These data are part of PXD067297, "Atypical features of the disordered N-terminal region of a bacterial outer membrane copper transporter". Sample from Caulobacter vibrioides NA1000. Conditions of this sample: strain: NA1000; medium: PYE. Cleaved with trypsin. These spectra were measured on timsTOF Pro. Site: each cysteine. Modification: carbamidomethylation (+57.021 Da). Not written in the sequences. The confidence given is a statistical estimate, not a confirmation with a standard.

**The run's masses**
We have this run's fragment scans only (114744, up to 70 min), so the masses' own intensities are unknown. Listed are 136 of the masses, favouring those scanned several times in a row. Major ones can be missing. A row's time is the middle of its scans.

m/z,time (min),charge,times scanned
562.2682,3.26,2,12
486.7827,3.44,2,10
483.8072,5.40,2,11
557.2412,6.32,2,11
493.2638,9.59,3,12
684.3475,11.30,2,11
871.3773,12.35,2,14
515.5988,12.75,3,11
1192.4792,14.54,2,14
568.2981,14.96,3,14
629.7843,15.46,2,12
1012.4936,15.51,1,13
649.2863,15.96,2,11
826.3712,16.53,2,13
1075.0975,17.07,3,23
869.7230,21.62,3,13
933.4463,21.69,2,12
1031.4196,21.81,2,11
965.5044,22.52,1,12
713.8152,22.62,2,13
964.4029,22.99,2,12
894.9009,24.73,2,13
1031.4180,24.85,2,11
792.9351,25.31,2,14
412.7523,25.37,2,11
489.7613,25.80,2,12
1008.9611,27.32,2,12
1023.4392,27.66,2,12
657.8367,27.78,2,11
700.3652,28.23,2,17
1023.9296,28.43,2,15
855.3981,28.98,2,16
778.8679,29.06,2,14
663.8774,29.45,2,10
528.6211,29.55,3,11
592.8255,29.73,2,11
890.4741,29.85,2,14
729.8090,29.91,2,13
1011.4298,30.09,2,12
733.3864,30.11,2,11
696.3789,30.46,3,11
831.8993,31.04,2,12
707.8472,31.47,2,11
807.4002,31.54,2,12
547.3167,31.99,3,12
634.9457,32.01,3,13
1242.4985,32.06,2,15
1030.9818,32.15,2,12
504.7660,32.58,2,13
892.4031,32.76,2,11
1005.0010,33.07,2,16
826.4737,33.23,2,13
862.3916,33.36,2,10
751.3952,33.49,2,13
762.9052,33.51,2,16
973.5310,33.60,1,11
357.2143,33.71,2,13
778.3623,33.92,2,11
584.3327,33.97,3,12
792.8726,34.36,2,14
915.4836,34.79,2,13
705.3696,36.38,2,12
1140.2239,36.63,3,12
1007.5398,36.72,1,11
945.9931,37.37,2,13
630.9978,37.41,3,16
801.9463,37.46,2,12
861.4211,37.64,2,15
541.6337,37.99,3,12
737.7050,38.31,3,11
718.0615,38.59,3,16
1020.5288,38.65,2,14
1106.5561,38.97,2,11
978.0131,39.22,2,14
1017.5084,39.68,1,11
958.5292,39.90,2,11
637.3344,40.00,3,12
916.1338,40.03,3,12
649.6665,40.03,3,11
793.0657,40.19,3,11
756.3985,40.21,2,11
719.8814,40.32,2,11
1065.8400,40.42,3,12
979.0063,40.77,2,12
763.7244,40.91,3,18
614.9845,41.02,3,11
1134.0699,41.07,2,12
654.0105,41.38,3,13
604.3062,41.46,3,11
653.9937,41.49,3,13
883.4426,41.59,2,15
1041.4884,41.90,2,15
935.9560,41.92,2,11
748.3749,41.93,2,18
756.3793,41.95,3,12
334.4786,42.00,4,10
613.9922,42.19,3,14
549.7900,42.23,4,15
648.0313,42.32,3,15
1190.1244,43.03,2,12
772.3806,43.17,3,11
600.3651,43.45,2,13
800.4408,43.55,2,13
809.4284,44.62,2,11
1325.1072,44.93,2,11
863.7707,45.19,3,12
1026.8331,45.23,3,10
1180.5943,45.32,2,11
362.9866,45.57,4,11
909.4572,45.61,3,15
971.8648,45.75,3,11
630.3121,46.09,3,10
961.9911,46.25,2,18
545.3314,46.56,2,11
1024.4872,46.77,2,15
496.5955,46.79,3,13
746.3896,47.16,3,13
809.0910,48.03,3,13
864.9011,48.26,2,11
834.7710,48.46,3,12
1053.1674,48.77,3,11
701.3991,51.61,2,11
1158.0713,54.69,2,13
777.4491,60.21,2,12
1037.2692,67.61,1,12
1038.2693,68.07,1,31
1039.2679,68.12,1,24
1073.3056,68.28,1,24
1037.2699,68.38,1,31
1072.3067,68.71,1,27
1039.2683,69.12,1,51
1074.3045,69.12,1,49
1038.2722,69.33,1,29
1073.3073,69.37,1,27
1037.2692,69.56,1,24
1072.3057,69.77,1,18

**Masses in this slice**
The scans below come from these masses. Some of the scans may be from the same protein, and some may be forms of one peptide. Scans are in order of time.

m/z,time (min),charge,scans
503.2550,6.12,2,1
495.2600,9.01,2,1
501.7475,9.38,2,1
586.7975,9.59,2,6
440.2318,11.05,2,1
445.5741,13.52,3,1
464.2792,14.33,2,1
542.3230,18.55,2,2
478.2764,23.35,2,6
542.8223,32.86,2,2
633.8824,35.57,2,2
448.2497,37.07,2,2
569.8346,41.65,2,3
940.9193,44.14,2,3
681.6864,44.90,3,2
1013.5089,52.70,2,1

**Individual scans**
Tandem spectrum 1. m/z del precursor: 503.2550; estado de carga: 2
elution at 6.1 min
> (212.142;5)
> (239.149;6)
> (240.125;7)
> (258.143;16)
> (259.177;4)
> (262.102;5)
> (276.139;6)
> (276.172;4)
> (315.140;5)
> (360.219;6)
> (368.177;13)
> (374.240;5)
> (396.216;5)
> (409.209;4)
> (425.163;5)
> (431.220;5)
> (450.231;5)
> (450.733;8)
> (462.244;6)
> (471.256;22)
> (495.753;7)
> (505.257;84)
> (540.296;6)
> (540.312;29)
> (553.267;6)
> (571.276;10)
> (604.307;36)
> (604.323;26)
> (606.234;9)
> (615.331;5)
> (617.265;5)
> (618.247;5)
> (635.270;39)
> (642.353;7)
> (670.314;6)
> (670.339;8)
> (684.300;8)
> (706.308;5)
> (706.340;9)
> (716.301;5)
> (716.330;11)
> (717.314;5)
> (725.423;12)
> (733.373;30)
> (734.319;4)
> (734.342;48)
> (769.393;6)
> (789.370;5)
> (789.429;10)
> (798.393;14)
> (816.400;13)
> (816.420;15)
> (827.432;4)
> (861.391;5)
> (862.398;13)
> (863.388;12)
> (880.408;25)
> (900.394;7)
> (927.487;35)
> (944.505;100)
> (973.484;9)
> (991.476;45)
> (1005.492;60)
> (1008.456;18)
Top candidate: SEGKPM[+15.9949]GGVK [90%]
From: DUF2987 domain-containing protein (CCNA_02338, A0A0H3C8T8)
Peak labels: 315.14 = b6-NH3++ | 360.22 = y4 | 450.73 = y9-H2O++ | 471.26 = prec-CH4SO++ | 540.31 = y6-CH4SO | 604.31 = y6 | 789.43 = y8

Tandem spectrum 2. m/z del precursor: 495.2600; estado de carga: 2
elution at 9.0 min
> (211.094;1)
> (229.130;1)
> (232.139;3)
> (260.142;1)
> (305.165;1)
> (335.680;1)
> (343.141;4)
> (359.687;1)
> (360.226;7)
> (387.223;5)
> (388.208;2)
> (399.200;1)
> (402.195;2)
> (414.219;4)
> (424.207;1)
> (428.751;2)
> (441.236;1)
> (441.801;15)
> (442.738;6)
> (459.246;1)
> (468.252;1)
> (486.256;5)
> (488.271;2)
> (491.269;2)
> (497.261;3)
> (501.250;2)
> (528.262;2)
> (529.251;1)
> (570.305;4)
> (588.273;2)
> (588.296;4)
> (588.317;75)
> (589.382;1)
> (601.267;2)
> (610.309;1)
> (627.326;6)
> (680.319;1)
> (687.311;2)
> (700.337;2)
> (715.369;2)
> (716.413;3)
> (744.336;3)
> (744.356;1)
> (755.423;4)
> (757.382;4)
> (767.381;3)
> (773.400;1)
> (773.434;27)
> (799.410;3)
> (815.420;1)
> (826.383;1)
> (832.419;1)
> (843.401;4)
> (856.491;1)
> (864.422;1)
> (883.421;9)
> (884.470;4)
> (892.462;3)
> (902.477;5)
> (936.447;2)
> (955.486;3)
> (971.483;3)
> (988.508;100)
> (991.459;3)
Against scan 1, this peptide measures about 15.99 Da lighter. Shared peaks include scan 1's y4. Shifted by that mass: scan 1's y6 to 588.32, y8 to 773.43.
Top candidate: SEGKPMGGVK [99%]
From: DUF2987 domain-containing protein (CCNA_02338, A0A0H3C8T8)
Peak labels: 343.14 = PMGG internal | 360.23 = y4 | 387.22 = y8++ | 402.20 = b4 | 414.22 = GKPM internal | 442.74 = y9-H2O++ | 486.26 = prec-H2O++ | 491.27 = y5 | 588.32 = y6 | 687.31 = b7 | 716.41 = y7 | 744.34 = b8 | 773.43 = y8 | 826.38 = b9-NH3 | 843.40 = b9 | 884.47 = y9-H2O | 902.48 = y9

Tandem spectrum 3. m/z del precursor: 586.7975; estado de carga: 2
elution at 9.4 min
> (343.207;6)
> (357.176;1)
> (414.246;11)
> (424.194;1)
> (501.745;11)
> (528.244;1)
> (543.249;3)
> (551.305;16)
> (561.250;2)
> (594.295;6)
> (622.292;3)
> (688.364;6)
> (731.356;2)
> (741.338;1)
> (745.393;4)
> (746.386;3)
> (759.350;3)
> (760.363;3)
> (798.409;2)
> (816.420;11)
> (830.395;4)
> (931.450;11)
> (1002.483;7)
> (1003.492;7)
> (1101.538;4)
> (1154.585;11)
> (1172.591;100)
Top candidate: AVADAGHHAPAR [99%]
From: Chemoreceptor McpA (mcpA, Q00986)
Peak labels: 343.21 = y3 | 357.18 = b4 | 414.25 = y4 | 501.75 = y10++ | 551.31 = y5 | 594.30 = a7 | 622.29 = b7 | 688.36 = y6 | 731.36 = a8 | 741.34 = b8-H2O | 745.39 = y7 | 759.35 = b8 | 816.42 = y8 | 830.40 = b9 | 931.45 = y9 | 1002.48 = y10 | 1003.49 = y10 13C | 1101.54 = y11 | 1172.59 = prec

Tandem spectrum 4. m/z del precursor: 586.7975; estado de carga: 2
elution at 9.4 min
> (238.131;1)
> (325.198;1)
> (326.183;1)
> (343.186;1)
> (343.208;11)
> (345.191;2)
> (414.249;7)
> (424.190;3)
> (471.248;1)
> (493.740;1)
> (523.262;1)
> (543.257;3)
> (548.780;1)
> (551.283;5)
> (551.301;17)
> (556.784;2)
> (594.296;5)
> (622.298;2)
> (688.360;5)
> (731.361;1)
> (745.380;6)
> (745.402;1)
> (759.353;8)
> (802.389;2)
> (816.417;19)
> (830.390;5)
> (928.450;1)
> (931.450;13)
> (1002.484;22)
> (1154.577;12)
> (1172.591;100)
The same precursor as scan 3 and at about the same time. Recurring here: that scan's y3, y4, y5, y6, y7, y8, y9 and y10.
Top candidate: AVADAGHHAPAR [99%]
From: Chemoreceptor McpA (mcpA, Q00986)
Peak labels: 325.20 = y3-H2O | 326.18 = y3-NH3 | 343.21 = y3 | 414.25 = y4 | 551.28 = y11++ | 551.30 = y5 | 594.30 = a7 | 622.30 = b7 | 688.36 = y6 | 731.36 = a8 | 745.38 = y7 | 759.35 = b8 | 802.39 = a9 | 816.42 = y8 | 830.39 = b9 | 931.45 = y9 | 1002.48 = y10 | 1172.59 = prec

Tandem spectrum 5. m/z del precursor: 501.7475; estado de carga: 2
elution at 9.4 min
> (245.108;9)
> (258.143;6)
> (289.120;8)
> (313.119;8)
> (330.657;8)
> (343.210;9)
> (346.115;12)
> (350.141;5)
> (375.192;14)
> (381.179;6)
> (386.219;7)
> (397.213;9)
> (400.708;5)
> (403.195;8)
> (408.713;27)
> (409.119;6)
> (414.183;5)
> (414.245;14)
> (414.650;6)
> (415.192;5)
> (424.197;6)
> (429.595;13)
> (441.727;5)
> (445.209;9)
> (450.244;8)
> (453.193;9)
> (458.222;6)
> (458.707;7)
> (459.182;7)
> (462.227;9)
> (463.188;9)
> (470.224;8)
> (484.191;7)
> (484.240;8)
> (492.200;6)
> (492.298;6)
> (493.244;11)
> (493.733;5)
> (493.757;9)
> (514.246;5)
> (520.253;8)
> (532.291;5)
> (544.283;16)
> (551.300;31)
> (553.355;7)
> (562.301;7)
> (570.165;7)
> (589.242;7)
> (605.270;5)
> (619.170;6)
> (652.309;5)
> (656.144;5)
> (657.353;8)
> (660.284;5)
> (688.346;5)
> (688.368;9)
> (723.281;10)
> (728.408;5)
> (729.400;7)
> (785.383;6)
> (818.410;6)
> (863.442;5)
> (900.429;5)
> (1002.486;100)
Against scan 3, this peptide measures about 170.10 Da lighter. Recurring here: scan 3's y3, y4, y5 and y6. Moved by the same mass: scan 3's b8 to 589.24 (b6 here), b9 to 660.28 (b7 here).
Top candidate: ADAGHHAPAR [99%]
From: Chemoreceptor McpA (mcpA, Q00986)
Peak labels: 343.21 = y3 | 397.21 = y4-NH3 | 408.71 = y8++ | 414.25 = y4 | 551.30 = y5 | 589.24 = b6 | 660.28 = b7 | 688.37 = y6 | 1002.49 = prec

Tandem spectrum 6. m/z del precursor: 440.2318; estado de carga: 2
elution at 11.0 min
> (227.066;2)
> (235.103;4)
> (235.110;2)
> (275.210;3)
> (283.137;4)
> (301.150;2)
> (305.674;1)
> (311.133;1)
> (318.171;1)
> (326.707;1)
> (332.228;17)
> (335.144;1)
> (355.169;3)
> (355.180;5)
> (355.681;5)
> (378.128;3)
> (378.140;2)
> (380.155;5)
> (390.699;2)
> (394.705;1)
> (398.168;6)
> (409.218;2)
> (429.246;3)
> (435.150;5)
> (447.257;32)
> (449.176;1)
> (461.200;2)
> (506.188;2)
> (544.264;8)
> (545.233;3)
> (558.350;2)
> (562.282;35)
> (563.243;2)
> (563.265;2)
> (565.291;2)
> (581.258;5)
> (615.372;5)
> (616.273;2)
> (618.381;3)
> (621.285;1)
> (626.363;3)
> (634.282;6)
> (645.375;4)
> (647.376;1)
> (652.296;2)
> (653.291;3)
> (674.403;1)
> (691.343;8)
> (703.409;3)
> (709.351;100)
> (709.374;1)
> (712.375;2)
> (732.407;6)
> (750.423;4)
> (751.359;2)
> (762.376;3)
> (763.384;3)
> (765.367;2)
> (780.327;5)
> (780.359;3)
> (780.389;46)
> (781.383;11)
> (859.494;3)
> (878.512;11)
Top candidate: VAFDDGKK [99%]
From: DUF2987 domain-containing protein (CCNA_02338, A0A0H3C8T8)
Peak labels: 275.21 = y2 | 301.15 = DGK internal | 332.23 = y3 | 355.18 = y6++ | 378.13 = FDD internal | 390.70 = y7++ | 429.25 = y4-H2O | 435.15 = FDDG internal | 447.26 = y4 | 562.28 = y5 | 691.34 = y6-H2O | 709.35 = y6 | 762.38 = y7-H2O | 780.39 = y7

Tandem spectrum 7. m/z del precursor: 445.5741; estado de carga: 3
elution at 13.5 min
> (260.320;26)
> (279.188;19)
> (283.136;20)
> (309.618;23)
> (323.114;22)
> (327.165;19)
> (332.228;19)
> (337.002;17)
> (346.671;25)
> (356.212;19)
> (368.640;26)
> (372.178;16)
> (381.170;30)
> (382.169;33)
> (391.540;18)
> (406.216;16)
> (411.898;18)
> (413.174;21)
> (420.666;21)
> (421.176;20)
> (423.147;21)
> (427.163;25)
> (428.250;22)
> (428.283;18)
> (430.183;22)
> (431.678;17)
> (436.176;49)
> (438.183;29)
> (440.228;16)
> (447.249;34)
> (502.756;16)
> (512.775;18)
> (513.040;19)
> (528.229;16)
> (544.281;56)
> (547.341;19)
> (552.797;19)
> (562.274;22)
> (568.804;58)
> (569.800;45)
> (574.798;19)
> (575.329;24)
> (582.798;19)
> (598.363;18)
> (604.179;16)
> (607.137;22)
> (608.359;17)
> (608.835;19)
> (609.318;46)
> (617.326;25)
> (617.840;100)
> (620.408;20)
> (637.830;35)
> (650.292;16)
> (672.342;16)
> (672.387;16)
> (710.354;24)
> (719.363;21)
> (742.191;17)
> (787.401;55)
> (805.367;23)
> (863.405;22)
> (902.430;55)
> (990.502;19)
Compared with scan 6, the neutral mass is about 455.25 Da heavier. The peaks in common include that scan's y3, y4 and y5.
Top candidate: TPTRVAFDDGKK [99%]
From: DUF2987 domain-containing protein (CCNA_02338, A0A0H3C8T8)
Peak labels: 332.23 = y3 | 346.67 = y6-NH3++ | 440.23 = y8++ | 447.25 = y4 | 544.28 = y5-H2O | 562.27 = y5 | 568.80 = y10++ | 608.36 = b6-H2O | 609.32 = b6-NH3 | 617.33 = y11++

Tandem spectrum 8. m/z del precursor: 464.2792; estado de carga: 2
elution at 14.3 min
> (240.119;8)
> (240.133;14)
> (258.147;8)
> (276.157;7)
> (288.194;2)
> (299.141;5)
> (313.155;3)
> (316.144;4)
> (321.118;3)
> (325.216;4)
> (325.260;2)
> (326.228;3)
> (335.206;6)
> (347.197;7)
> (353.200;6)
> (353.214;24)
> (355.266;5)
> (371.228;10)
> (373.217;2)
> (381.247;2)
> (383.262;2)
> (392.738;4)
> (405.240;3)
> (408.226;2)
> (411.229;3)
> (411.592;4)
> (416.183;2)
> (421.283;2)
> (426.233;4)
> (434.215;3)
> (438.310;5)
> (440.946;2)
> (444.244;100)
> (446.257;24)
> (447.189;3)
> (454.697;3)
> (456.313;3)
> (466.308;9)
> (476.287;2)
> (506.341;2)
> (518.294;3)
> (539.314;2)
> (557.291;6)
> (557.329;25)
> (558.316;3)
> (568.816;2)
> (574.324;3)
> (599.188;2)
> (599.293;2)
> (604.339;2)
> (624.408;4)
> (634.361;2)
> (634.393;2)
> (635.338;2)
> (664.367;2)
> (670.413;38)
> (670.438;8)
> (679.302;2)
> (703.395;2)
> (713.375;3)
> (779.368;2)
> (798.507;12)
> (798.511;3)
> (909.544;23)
Top candidate: EKIIPAEK [99%]
From: DUF2987 domain-containing protein (CCNA_02338, A0A0H3C8T8)
Peak labels: 240.13 = b2-H2O | 258.15 = b2 | 276.16 = y2 | 347.20 = y3 | 353.21 = b3-H2O | 371.23 = b3 | 426.23 = y4-H2O | 444.24 = y4 | 466.31 = b4-H2O | 539.31 = y5-H2O | 557.33 = y5 | 634.39 = b6-H2O | 670.41 = y6 | 798.51 = y7

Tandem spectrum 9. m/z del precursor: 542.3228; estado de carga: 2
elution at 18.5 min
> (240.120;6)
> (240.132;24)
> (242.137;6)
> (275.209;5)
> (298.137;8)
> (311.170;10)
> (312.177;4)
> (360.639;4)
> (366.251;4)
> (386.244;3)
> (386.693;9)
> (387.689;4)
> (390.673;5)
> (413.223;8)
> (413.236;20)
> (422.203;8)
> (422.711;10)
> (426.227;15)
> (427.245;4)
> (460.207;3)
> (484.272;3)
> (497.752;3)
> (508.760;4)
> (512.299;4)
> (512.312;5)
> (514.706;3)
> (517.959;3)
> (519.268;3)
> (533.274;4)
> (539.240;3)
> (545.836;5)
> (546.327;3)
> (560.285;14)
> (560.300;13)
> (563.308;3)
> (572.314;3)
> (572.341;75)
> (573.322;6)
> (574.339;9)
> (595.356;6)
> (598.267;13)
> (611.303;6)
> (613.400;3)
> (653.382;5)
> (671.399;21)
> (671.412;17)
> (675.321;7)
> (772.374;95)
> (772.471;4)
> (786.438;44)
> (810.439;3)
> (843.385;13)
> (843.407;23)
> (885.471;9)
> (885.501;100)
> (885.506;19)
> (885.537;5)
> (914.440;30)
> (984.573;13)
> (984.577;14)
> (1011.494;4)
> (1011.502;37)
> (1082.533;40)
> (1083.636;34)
Top candidate: VVVDVPAEKK [99%]
From: DUF2987 domain-containing protein (CCNA_02338, A0A0H3C8T8)
Peak labels: 275.21 = y2 | 386.24 = y3-H2O | 413.24 = b4 | 484.27 = y9-NH3++ | 512.31 = b5 | 572.34 = y5 | 671.41 = y6 | 786.44 = y7 | 885.51 = y8 | 984.57 = y9 | 1083.64 = prec
Another precursor seems to contribute: APAAPDFTHR (2+, m/z 541.77): 311.17 = b4 | 312.18 = y2 | 413.22 = y3 | 675.32 = y5 | 772.37 = y6 | 843.41 = y7 | 1011.50 = y9

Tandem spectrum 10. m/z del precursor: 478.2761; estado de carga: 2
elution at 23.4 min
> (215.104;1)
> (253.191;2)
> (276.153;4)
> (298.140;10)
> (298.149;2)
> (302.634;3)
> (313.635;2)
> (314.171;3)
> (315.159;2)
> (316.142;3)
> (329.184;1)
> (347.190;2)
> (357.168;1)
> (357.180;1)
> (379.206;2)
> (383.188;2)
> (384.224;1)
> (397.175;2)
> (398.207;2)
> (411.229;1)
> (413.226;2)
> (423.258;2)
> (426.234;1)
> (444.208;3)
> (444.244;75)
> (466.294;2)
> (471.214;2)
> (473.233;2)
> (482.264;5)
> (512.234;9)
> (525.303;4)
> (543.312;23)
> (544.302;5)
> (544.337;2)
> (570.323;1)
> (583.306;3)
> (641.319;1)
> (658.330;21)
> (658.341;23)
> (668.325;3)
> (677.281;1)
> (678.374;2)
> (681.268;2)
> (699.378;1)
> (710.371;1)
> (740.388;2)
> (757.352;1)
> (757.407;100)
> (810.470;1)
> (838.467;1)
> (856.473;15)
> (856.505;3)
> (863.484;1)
Relative to scan 9, the neutral mass is about 128.09 Da lighter. Shifted by that mass: scan 9's y5 to 444.24 (y4 here), y6 to 543.31 (y5 here), y7 to 658.34 (y6 here), y8 to 757.41 (y7 here), y9 to 856.47 (y8 here).
Top candidate: VVVDVPAEK [99%]
From: DUF2987 domain-containing protein (CCNA_02338, A0A0H3C8T8)
Peak labels: 276.15 = y2 | 298.14 = PAE internal | 314.17 = VVD internal | 329.18 = y3-H2O | 347.19 = y3 | 379.21 = y7++ | 383.19 = DVPA internal | 426.23 = y4-H2O | 444.24 = y4 | 525.30 = y5-H2O | 543.31 = y5 | 641.32 = y6-NH3 | 658.34 = y6 | 740.39 = y7-NH3 | 757.41 = y7 | 838.47 = y8-H2O | 856.47 = y8

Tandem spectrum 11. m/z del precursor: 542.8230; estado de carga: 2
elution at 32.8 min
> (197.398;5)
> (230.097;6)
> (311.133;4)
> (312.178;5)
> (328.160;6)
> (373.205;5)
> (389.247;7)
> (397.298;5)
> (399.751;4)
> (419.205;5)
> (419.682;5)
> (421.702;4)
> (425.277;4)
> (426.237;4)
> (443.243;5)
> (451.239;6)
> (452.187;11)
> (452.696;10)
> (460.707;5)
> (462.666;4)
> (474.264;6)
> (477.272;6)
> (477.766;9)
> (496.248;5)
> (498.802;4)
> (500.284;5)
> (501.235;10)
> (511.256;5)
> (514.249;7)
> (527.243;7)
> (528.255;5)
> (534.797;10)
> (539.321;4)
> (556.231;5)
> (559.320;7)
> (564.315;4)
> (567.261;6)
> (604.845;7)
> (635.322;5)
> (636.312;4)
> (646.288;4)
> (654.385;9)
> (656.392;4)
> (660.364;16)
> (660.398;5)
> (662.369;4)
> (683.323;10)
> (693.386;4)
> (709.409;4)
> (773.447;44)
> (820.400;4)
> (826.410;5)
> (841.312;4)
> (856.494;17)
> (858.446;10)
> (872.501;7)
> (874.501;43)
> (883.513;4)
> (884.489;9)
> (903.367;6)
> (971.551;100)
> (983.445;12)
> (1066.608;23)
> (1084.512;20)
Top candidate: LPTLTQLNGK [99%]
From: DUF2987 domain-containing protein (CCNA_02338, A0A0H3C8T8)
Peak labels: 425.28 = b4 | 477.27 = y9-H2O++ | 477.77 = y9-NH3++ | 559.32 = y5 | 654.39 = b6 | 660.36 = y6 | 773.45 = y7 | 856.49 = y8-H2O | 874.50 = y8 | 971.55 = y9

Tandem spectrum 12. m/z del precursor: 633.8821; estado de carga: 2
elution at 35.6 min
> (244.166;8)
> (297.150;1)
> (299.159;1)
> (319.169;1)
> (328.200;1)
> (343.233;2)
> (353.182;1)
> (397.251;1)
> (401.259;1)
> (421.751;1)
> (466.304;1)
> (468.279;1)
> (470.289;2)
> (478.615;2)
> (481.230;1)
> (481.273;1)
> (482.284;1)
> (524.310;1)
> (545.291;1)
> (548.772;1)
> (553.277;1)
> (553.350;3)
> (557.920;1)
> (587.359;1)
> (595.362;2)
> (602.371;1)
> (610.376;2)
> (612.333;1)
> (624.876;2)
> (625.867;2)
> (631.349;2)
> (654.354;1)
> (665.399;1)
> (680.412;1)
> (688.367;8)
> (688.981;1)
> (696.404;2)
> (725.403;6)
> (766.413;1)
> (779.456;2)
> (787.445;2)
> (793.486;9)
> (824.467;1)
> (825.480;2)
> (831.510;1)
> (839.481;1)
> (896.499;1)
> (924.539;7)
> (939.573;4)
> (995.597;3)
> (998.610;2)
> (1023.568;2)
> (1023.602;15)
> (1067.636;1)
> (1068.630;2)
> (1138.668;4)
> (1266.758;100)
Top candidate: KAAGPALALMVPK [99%]
From: DUF2987 domain-containing protein (CCNA_02338, A0A0H3C8T8)
Peak labels: 244.17 = y2 | 328.20 = b4 | 343.23 = y3 | 397.25 = b9++ | 466.30 = PALAL internal | 470.29 = y9++ | 587.36 = y5 | 624.88 = prec-H2O++ | 680.41 = b8 | 793.49 = b9 | 924.54 = b10 | 939.57 = y9 | 1023.60 = b11 | 1067.64 = y11 | 1138.67 = y12 | 1266.76 = prec

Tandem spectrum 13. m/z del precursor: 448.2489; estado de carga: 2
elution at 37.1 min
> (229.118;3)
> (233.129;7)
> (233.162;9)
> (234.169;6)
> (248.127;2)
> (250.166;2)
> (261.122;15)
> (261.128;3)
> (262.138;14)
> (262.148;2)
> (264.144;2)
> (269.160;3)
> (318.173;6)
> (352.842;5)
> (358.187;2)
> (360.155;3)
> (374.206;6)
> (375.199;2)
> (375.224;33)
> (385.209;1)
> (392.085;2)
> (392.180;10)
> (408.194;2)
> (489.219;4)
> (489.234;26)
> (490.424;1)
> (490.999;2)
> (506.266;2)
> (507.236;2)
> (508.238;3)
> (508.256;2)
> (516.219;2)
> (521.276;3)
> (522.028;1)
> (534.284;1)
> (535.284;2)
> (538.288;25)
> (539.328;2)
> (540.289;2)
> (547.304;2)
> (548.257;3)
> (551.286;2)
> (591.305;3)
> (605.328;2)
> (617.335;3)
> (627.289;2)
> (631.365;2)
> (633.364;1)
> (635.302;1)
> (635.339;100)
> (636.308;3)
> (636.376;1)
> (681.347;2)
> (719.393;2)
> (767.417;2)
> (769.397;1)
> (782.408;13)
Top candidate: LFPYLDK [99%]
From: DUF2987 domain-containing protein (CCNA_02338, A0A0H3C8T8)
Peak labels: 229.12 = LD internal | 233.13 = PY-CO internal | 233.16 = a2 | 261.12 = PY internal | 262.14 = y2 | 318.17 = y5++ | 374.21 = PYL internal | 375.22 = y3 | 392.18 = YLD internal | 408.19 = FPY internal | 489.23 = PYLD internal | 521.28 = b4 | 538.29 = y4 | 617.34 = y5-H2O | 635.34 = y5 | 782.41 = y6

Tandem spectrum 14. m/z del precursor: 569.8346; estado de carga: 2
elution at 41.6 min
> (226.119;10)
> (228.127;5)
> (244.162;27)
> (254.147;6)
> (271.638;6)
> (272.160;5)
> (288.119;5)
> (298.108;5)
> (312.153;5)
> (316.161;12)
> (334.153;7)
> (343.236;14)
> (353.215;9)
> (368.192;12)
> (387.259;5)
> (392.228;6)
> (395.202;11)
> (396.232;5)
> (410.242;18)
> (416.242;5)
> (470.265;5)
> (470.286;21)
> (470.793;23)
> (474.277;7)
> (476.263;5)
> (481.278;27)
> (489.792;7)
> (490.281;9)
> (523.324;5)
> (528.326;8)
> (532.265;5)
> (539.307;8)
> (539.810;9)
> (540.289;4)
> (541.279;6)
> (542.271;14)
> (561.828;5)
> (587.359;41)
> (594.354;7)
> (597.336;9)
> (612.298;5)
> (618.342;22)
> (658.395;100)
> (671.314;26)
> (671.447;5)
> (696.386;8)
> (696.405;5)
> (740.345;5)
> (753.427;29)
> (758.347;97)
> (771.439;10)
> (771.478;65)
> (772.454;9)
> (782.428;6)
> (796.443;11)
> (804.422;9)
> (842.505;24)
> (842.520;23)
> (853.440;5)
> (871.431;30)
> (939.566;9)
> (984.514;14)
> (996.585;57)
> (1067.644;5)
Against scan 12, this peptide measures about 128.10 Da lighter. Shared peaks include that scan's y2, y3, y5, y9, y9++ and y11. Shifted by that mass: that scan's b10 to 796.44 (b9 here).
Top candidate: AAGPALALMVPK [99%]
From: DUF2987 domain-containing protein (CCNA_02338, A0A0H3C8T8)
Peak labels: 226.12 = AGP internal | 244.16 = y2 | 343.24 = y3 | 368.19 = b5 | 470.29 = y9++ | 474.28 = y4 | 481.28 = b6 | 490.28 = y10-NH3++ | 587.36 = y5 | 658.40 = y6 | 771.48 = y7 | 796.44 = b9 | 842.52 = y8 | 939.57 = y9 | 996.59 = y10 | 1067.64 = y11

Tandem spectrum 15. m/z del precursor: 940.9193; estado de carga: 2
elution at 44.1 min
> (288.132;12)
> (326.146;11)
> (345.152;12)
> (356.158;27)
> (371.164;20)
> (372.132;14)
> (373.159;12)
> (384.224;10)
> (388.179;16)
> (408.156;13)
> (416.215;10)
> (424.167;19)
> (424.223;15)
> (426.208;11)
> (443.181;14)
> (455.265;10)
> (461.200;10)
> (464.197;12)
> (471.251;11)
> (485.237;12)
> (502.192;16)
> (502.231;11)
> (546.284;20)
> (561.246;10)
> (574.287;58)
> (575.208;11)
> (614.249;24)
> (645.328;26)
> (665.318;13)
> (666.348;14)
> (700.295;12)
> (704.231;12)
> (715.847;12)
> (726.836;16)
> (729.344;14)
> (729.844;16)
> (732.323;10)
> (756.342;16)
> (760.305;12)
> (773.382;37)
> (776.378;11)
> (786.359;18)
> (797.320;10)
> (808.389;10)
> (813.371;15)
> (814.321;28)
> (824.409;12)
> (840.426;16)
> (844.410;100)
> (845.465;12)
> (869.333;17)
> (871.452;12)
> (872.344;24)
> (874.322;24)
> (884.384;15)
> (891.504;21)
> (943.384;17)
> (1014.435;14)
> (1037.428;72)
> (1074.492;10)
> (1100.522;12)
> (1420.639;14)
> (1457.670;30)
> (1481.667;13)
Top candidate: SSGSAALAQAPASDGWEEF [90%]
From: Chemoreceptor McpA (mcpA, Q00986)
Peak labels: 384.22 = ALAQ internal | 424.17 = y3 | 443.18 = b6-H2O | 461.20 = b6 | 502.19 = GWEE internal | 574.29 = b7 | 645.33 = b8 | 756.34 = b9-NH3 | 773.38 = b9 | 844.41 = b10 | 869.33 = y7 | 1037.43 = y9 | 1420.64 = y13 | 1457.67 = b16

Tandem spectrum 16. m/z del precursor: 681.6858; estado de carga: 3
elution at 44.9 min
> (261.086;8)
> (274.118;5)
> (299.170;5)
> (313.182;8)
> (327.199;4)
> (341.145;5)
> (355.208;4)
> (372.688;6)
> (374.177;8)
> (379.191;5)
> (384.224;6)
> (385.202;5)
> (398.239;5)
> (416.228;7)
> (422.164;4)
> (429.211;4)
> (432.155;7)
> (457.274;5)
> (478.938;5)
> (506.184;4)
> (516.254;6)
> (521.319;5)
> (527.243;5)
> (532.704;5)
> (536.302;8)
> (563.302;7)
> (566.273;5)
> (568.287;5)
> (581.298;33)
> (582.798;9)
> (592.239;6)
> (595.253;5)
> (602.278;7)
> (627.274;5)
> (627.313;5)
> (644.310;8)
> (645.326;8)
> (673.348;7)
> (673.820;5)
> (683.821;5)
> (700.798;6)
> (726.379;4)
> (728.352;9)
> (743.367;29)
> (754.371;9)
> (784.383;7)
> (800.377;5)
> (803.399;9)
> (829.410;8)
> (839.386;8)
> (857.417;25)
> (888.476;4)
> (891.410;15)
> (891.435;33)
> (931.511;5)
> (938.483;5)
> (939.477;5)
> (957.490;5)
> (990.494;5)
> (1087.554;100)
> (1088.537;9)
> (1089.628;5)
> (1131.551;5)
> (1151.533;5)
Top candidate: QAALEMVGGVPVFYPEAHK [99%]
From: DUF2987 domain-containing protein (CCNA_02338, A0A0H3C8T8)
Peak labels: 355.21 = y3 | 372.69 = y6++ | 384.22 = b4 | 563.30 = y5-H2O | 581.30 = y5 | 627.27 = b6-NH3 | 644.31 = b6 | 743.37 = b7 | 857.42 = b9 | 891.44 = y7 | 938.48 = b10-H2O | 990.49 = y8 | 1087.55 = y9

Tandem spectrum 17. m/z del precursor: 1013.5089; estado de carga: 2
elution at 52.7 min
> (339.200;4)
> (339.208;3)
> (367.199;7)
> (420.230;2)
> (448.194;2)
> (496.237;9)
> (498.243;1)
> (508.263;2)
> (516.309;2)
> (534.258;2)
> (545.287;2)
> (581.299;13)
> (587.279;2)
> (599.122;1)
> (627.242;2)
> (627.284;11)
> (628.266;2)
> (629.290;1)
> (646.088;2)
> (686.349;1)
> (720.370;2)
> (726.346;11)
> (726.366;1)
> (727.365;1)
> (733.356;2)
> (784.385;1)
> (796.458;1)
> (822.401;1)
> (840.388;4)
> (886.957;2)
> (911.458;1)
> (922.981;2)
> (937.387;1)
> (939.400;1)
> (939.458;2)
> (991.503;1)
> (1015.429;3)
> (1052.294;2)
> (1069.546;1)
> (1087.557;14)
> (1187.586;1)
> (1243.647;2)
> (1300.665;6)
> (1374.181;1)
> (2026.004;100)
Relative to scan 16, the neutral mass is about 17.03 Da lighter. Shared peaks include scan 16's y5 and y9. Moved by the same mass: that scan's b4 to 367.20, b6 to 627.28, b7 to 726.35, b9 to 840.39.
Top candidate: [-17.0265]-QAALEMVGGVPVFYPEAHK [99%]
From: DUF2987 domain-containing protein (CCNA_02338, A0A0H3C8T8)
Peak labels: 339.20 = a4 | 367.20 = b4 | 496.24 = b5 | 581.30 = y5 | 627.28 = b6 | 726.35 = b7 | 726.37 = y6-H2O | 733.36 = PVFYPE internal | 840.39 = b9 | 886.96 = y16++ | 911.46 = a10 | 939.46 = b10 | 1069.55 = y9-H2O | 1087.56 = y9 | 1243.65 = y11 | 1300.67 = y12 | 2026.00 = prec

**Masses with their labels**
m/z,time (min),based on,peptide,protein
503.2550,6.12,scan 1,SEGKPM[+15.9949]GGVK,DUF2987 domain-containing protein (A0A0H3C8T8)
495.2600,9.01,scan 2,SEGKPMGGVK,DUF2987 domain-containing protein (A0A0H3C8T8)
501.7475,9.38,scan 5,ADAGHHAPAR,mcpA
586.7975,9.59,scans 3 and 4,AVADAGHHAPAR,mcpA
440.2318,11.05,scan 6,VAFDDGKK,DUF2987 domain-containing protein (A0A0H3C8T8)
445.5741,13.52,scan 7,TPTRVAFDDGKK,DUF2987 domain-containing protein (A0A0H3C8T8)
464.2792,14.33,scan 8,EKIIPAEK,DUF2987 domain-containing protein (A0A0H3C8T8)
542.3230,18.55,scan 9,VVVDVPAEKK,DUF2987 domain-containing protein (A0A0H3C8T8)
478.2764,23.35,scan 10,VVVDVPAEK,DUF2987 domain-containing protein (A0A0H3C8T8)
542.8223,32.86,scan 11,LPTLTQLNGK,DUF2987 domain-containing protein (A0A0H3C8T8)
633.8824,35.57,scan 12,KAAGPALALMVPK,DUF2987 domain-containing protein (A0A0H3C8T8)
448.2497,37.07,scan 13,LFPYLDK,DUF2987 domain-containing protein (A0A0H3C8T8)
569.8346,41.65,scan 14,AAGPALALMVPK,DUF2987 domain-containing protein (A0A0H3C8T8)
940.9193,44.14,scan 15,SSGSAALAQAPASDGWEEF,mcpA
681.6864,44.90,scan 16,QAALEMVGGVPVFYPEAHK,DUF2987 domain-containing protein (A0A0H3C8T8)
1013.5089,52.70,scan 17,[-17.0265]-QAALEMVGGVPVFYPEAHK,DUF2987 domain-containing protein (A0A0H3C8T8)

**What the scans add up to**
- Scans 1, 2, 6, 7, 8, 9, 10, 11, 12, 13, 14, 16 and 17: 11 peptides of DUF2987 domain-containing protein (CCNA_02338, A0A0H3C8T8). These scans cover residues 30-44, 64-73, 97-106, 109-118, 153-165, 186-204 and 214-225 of its 225 residues.
- Scans 3, 4, 5 and 15: 3 peptides of Chemoreceptor McpA (mcpA, Q00986). These scans cover residues 609-620 and 639-657 of its 657 residues.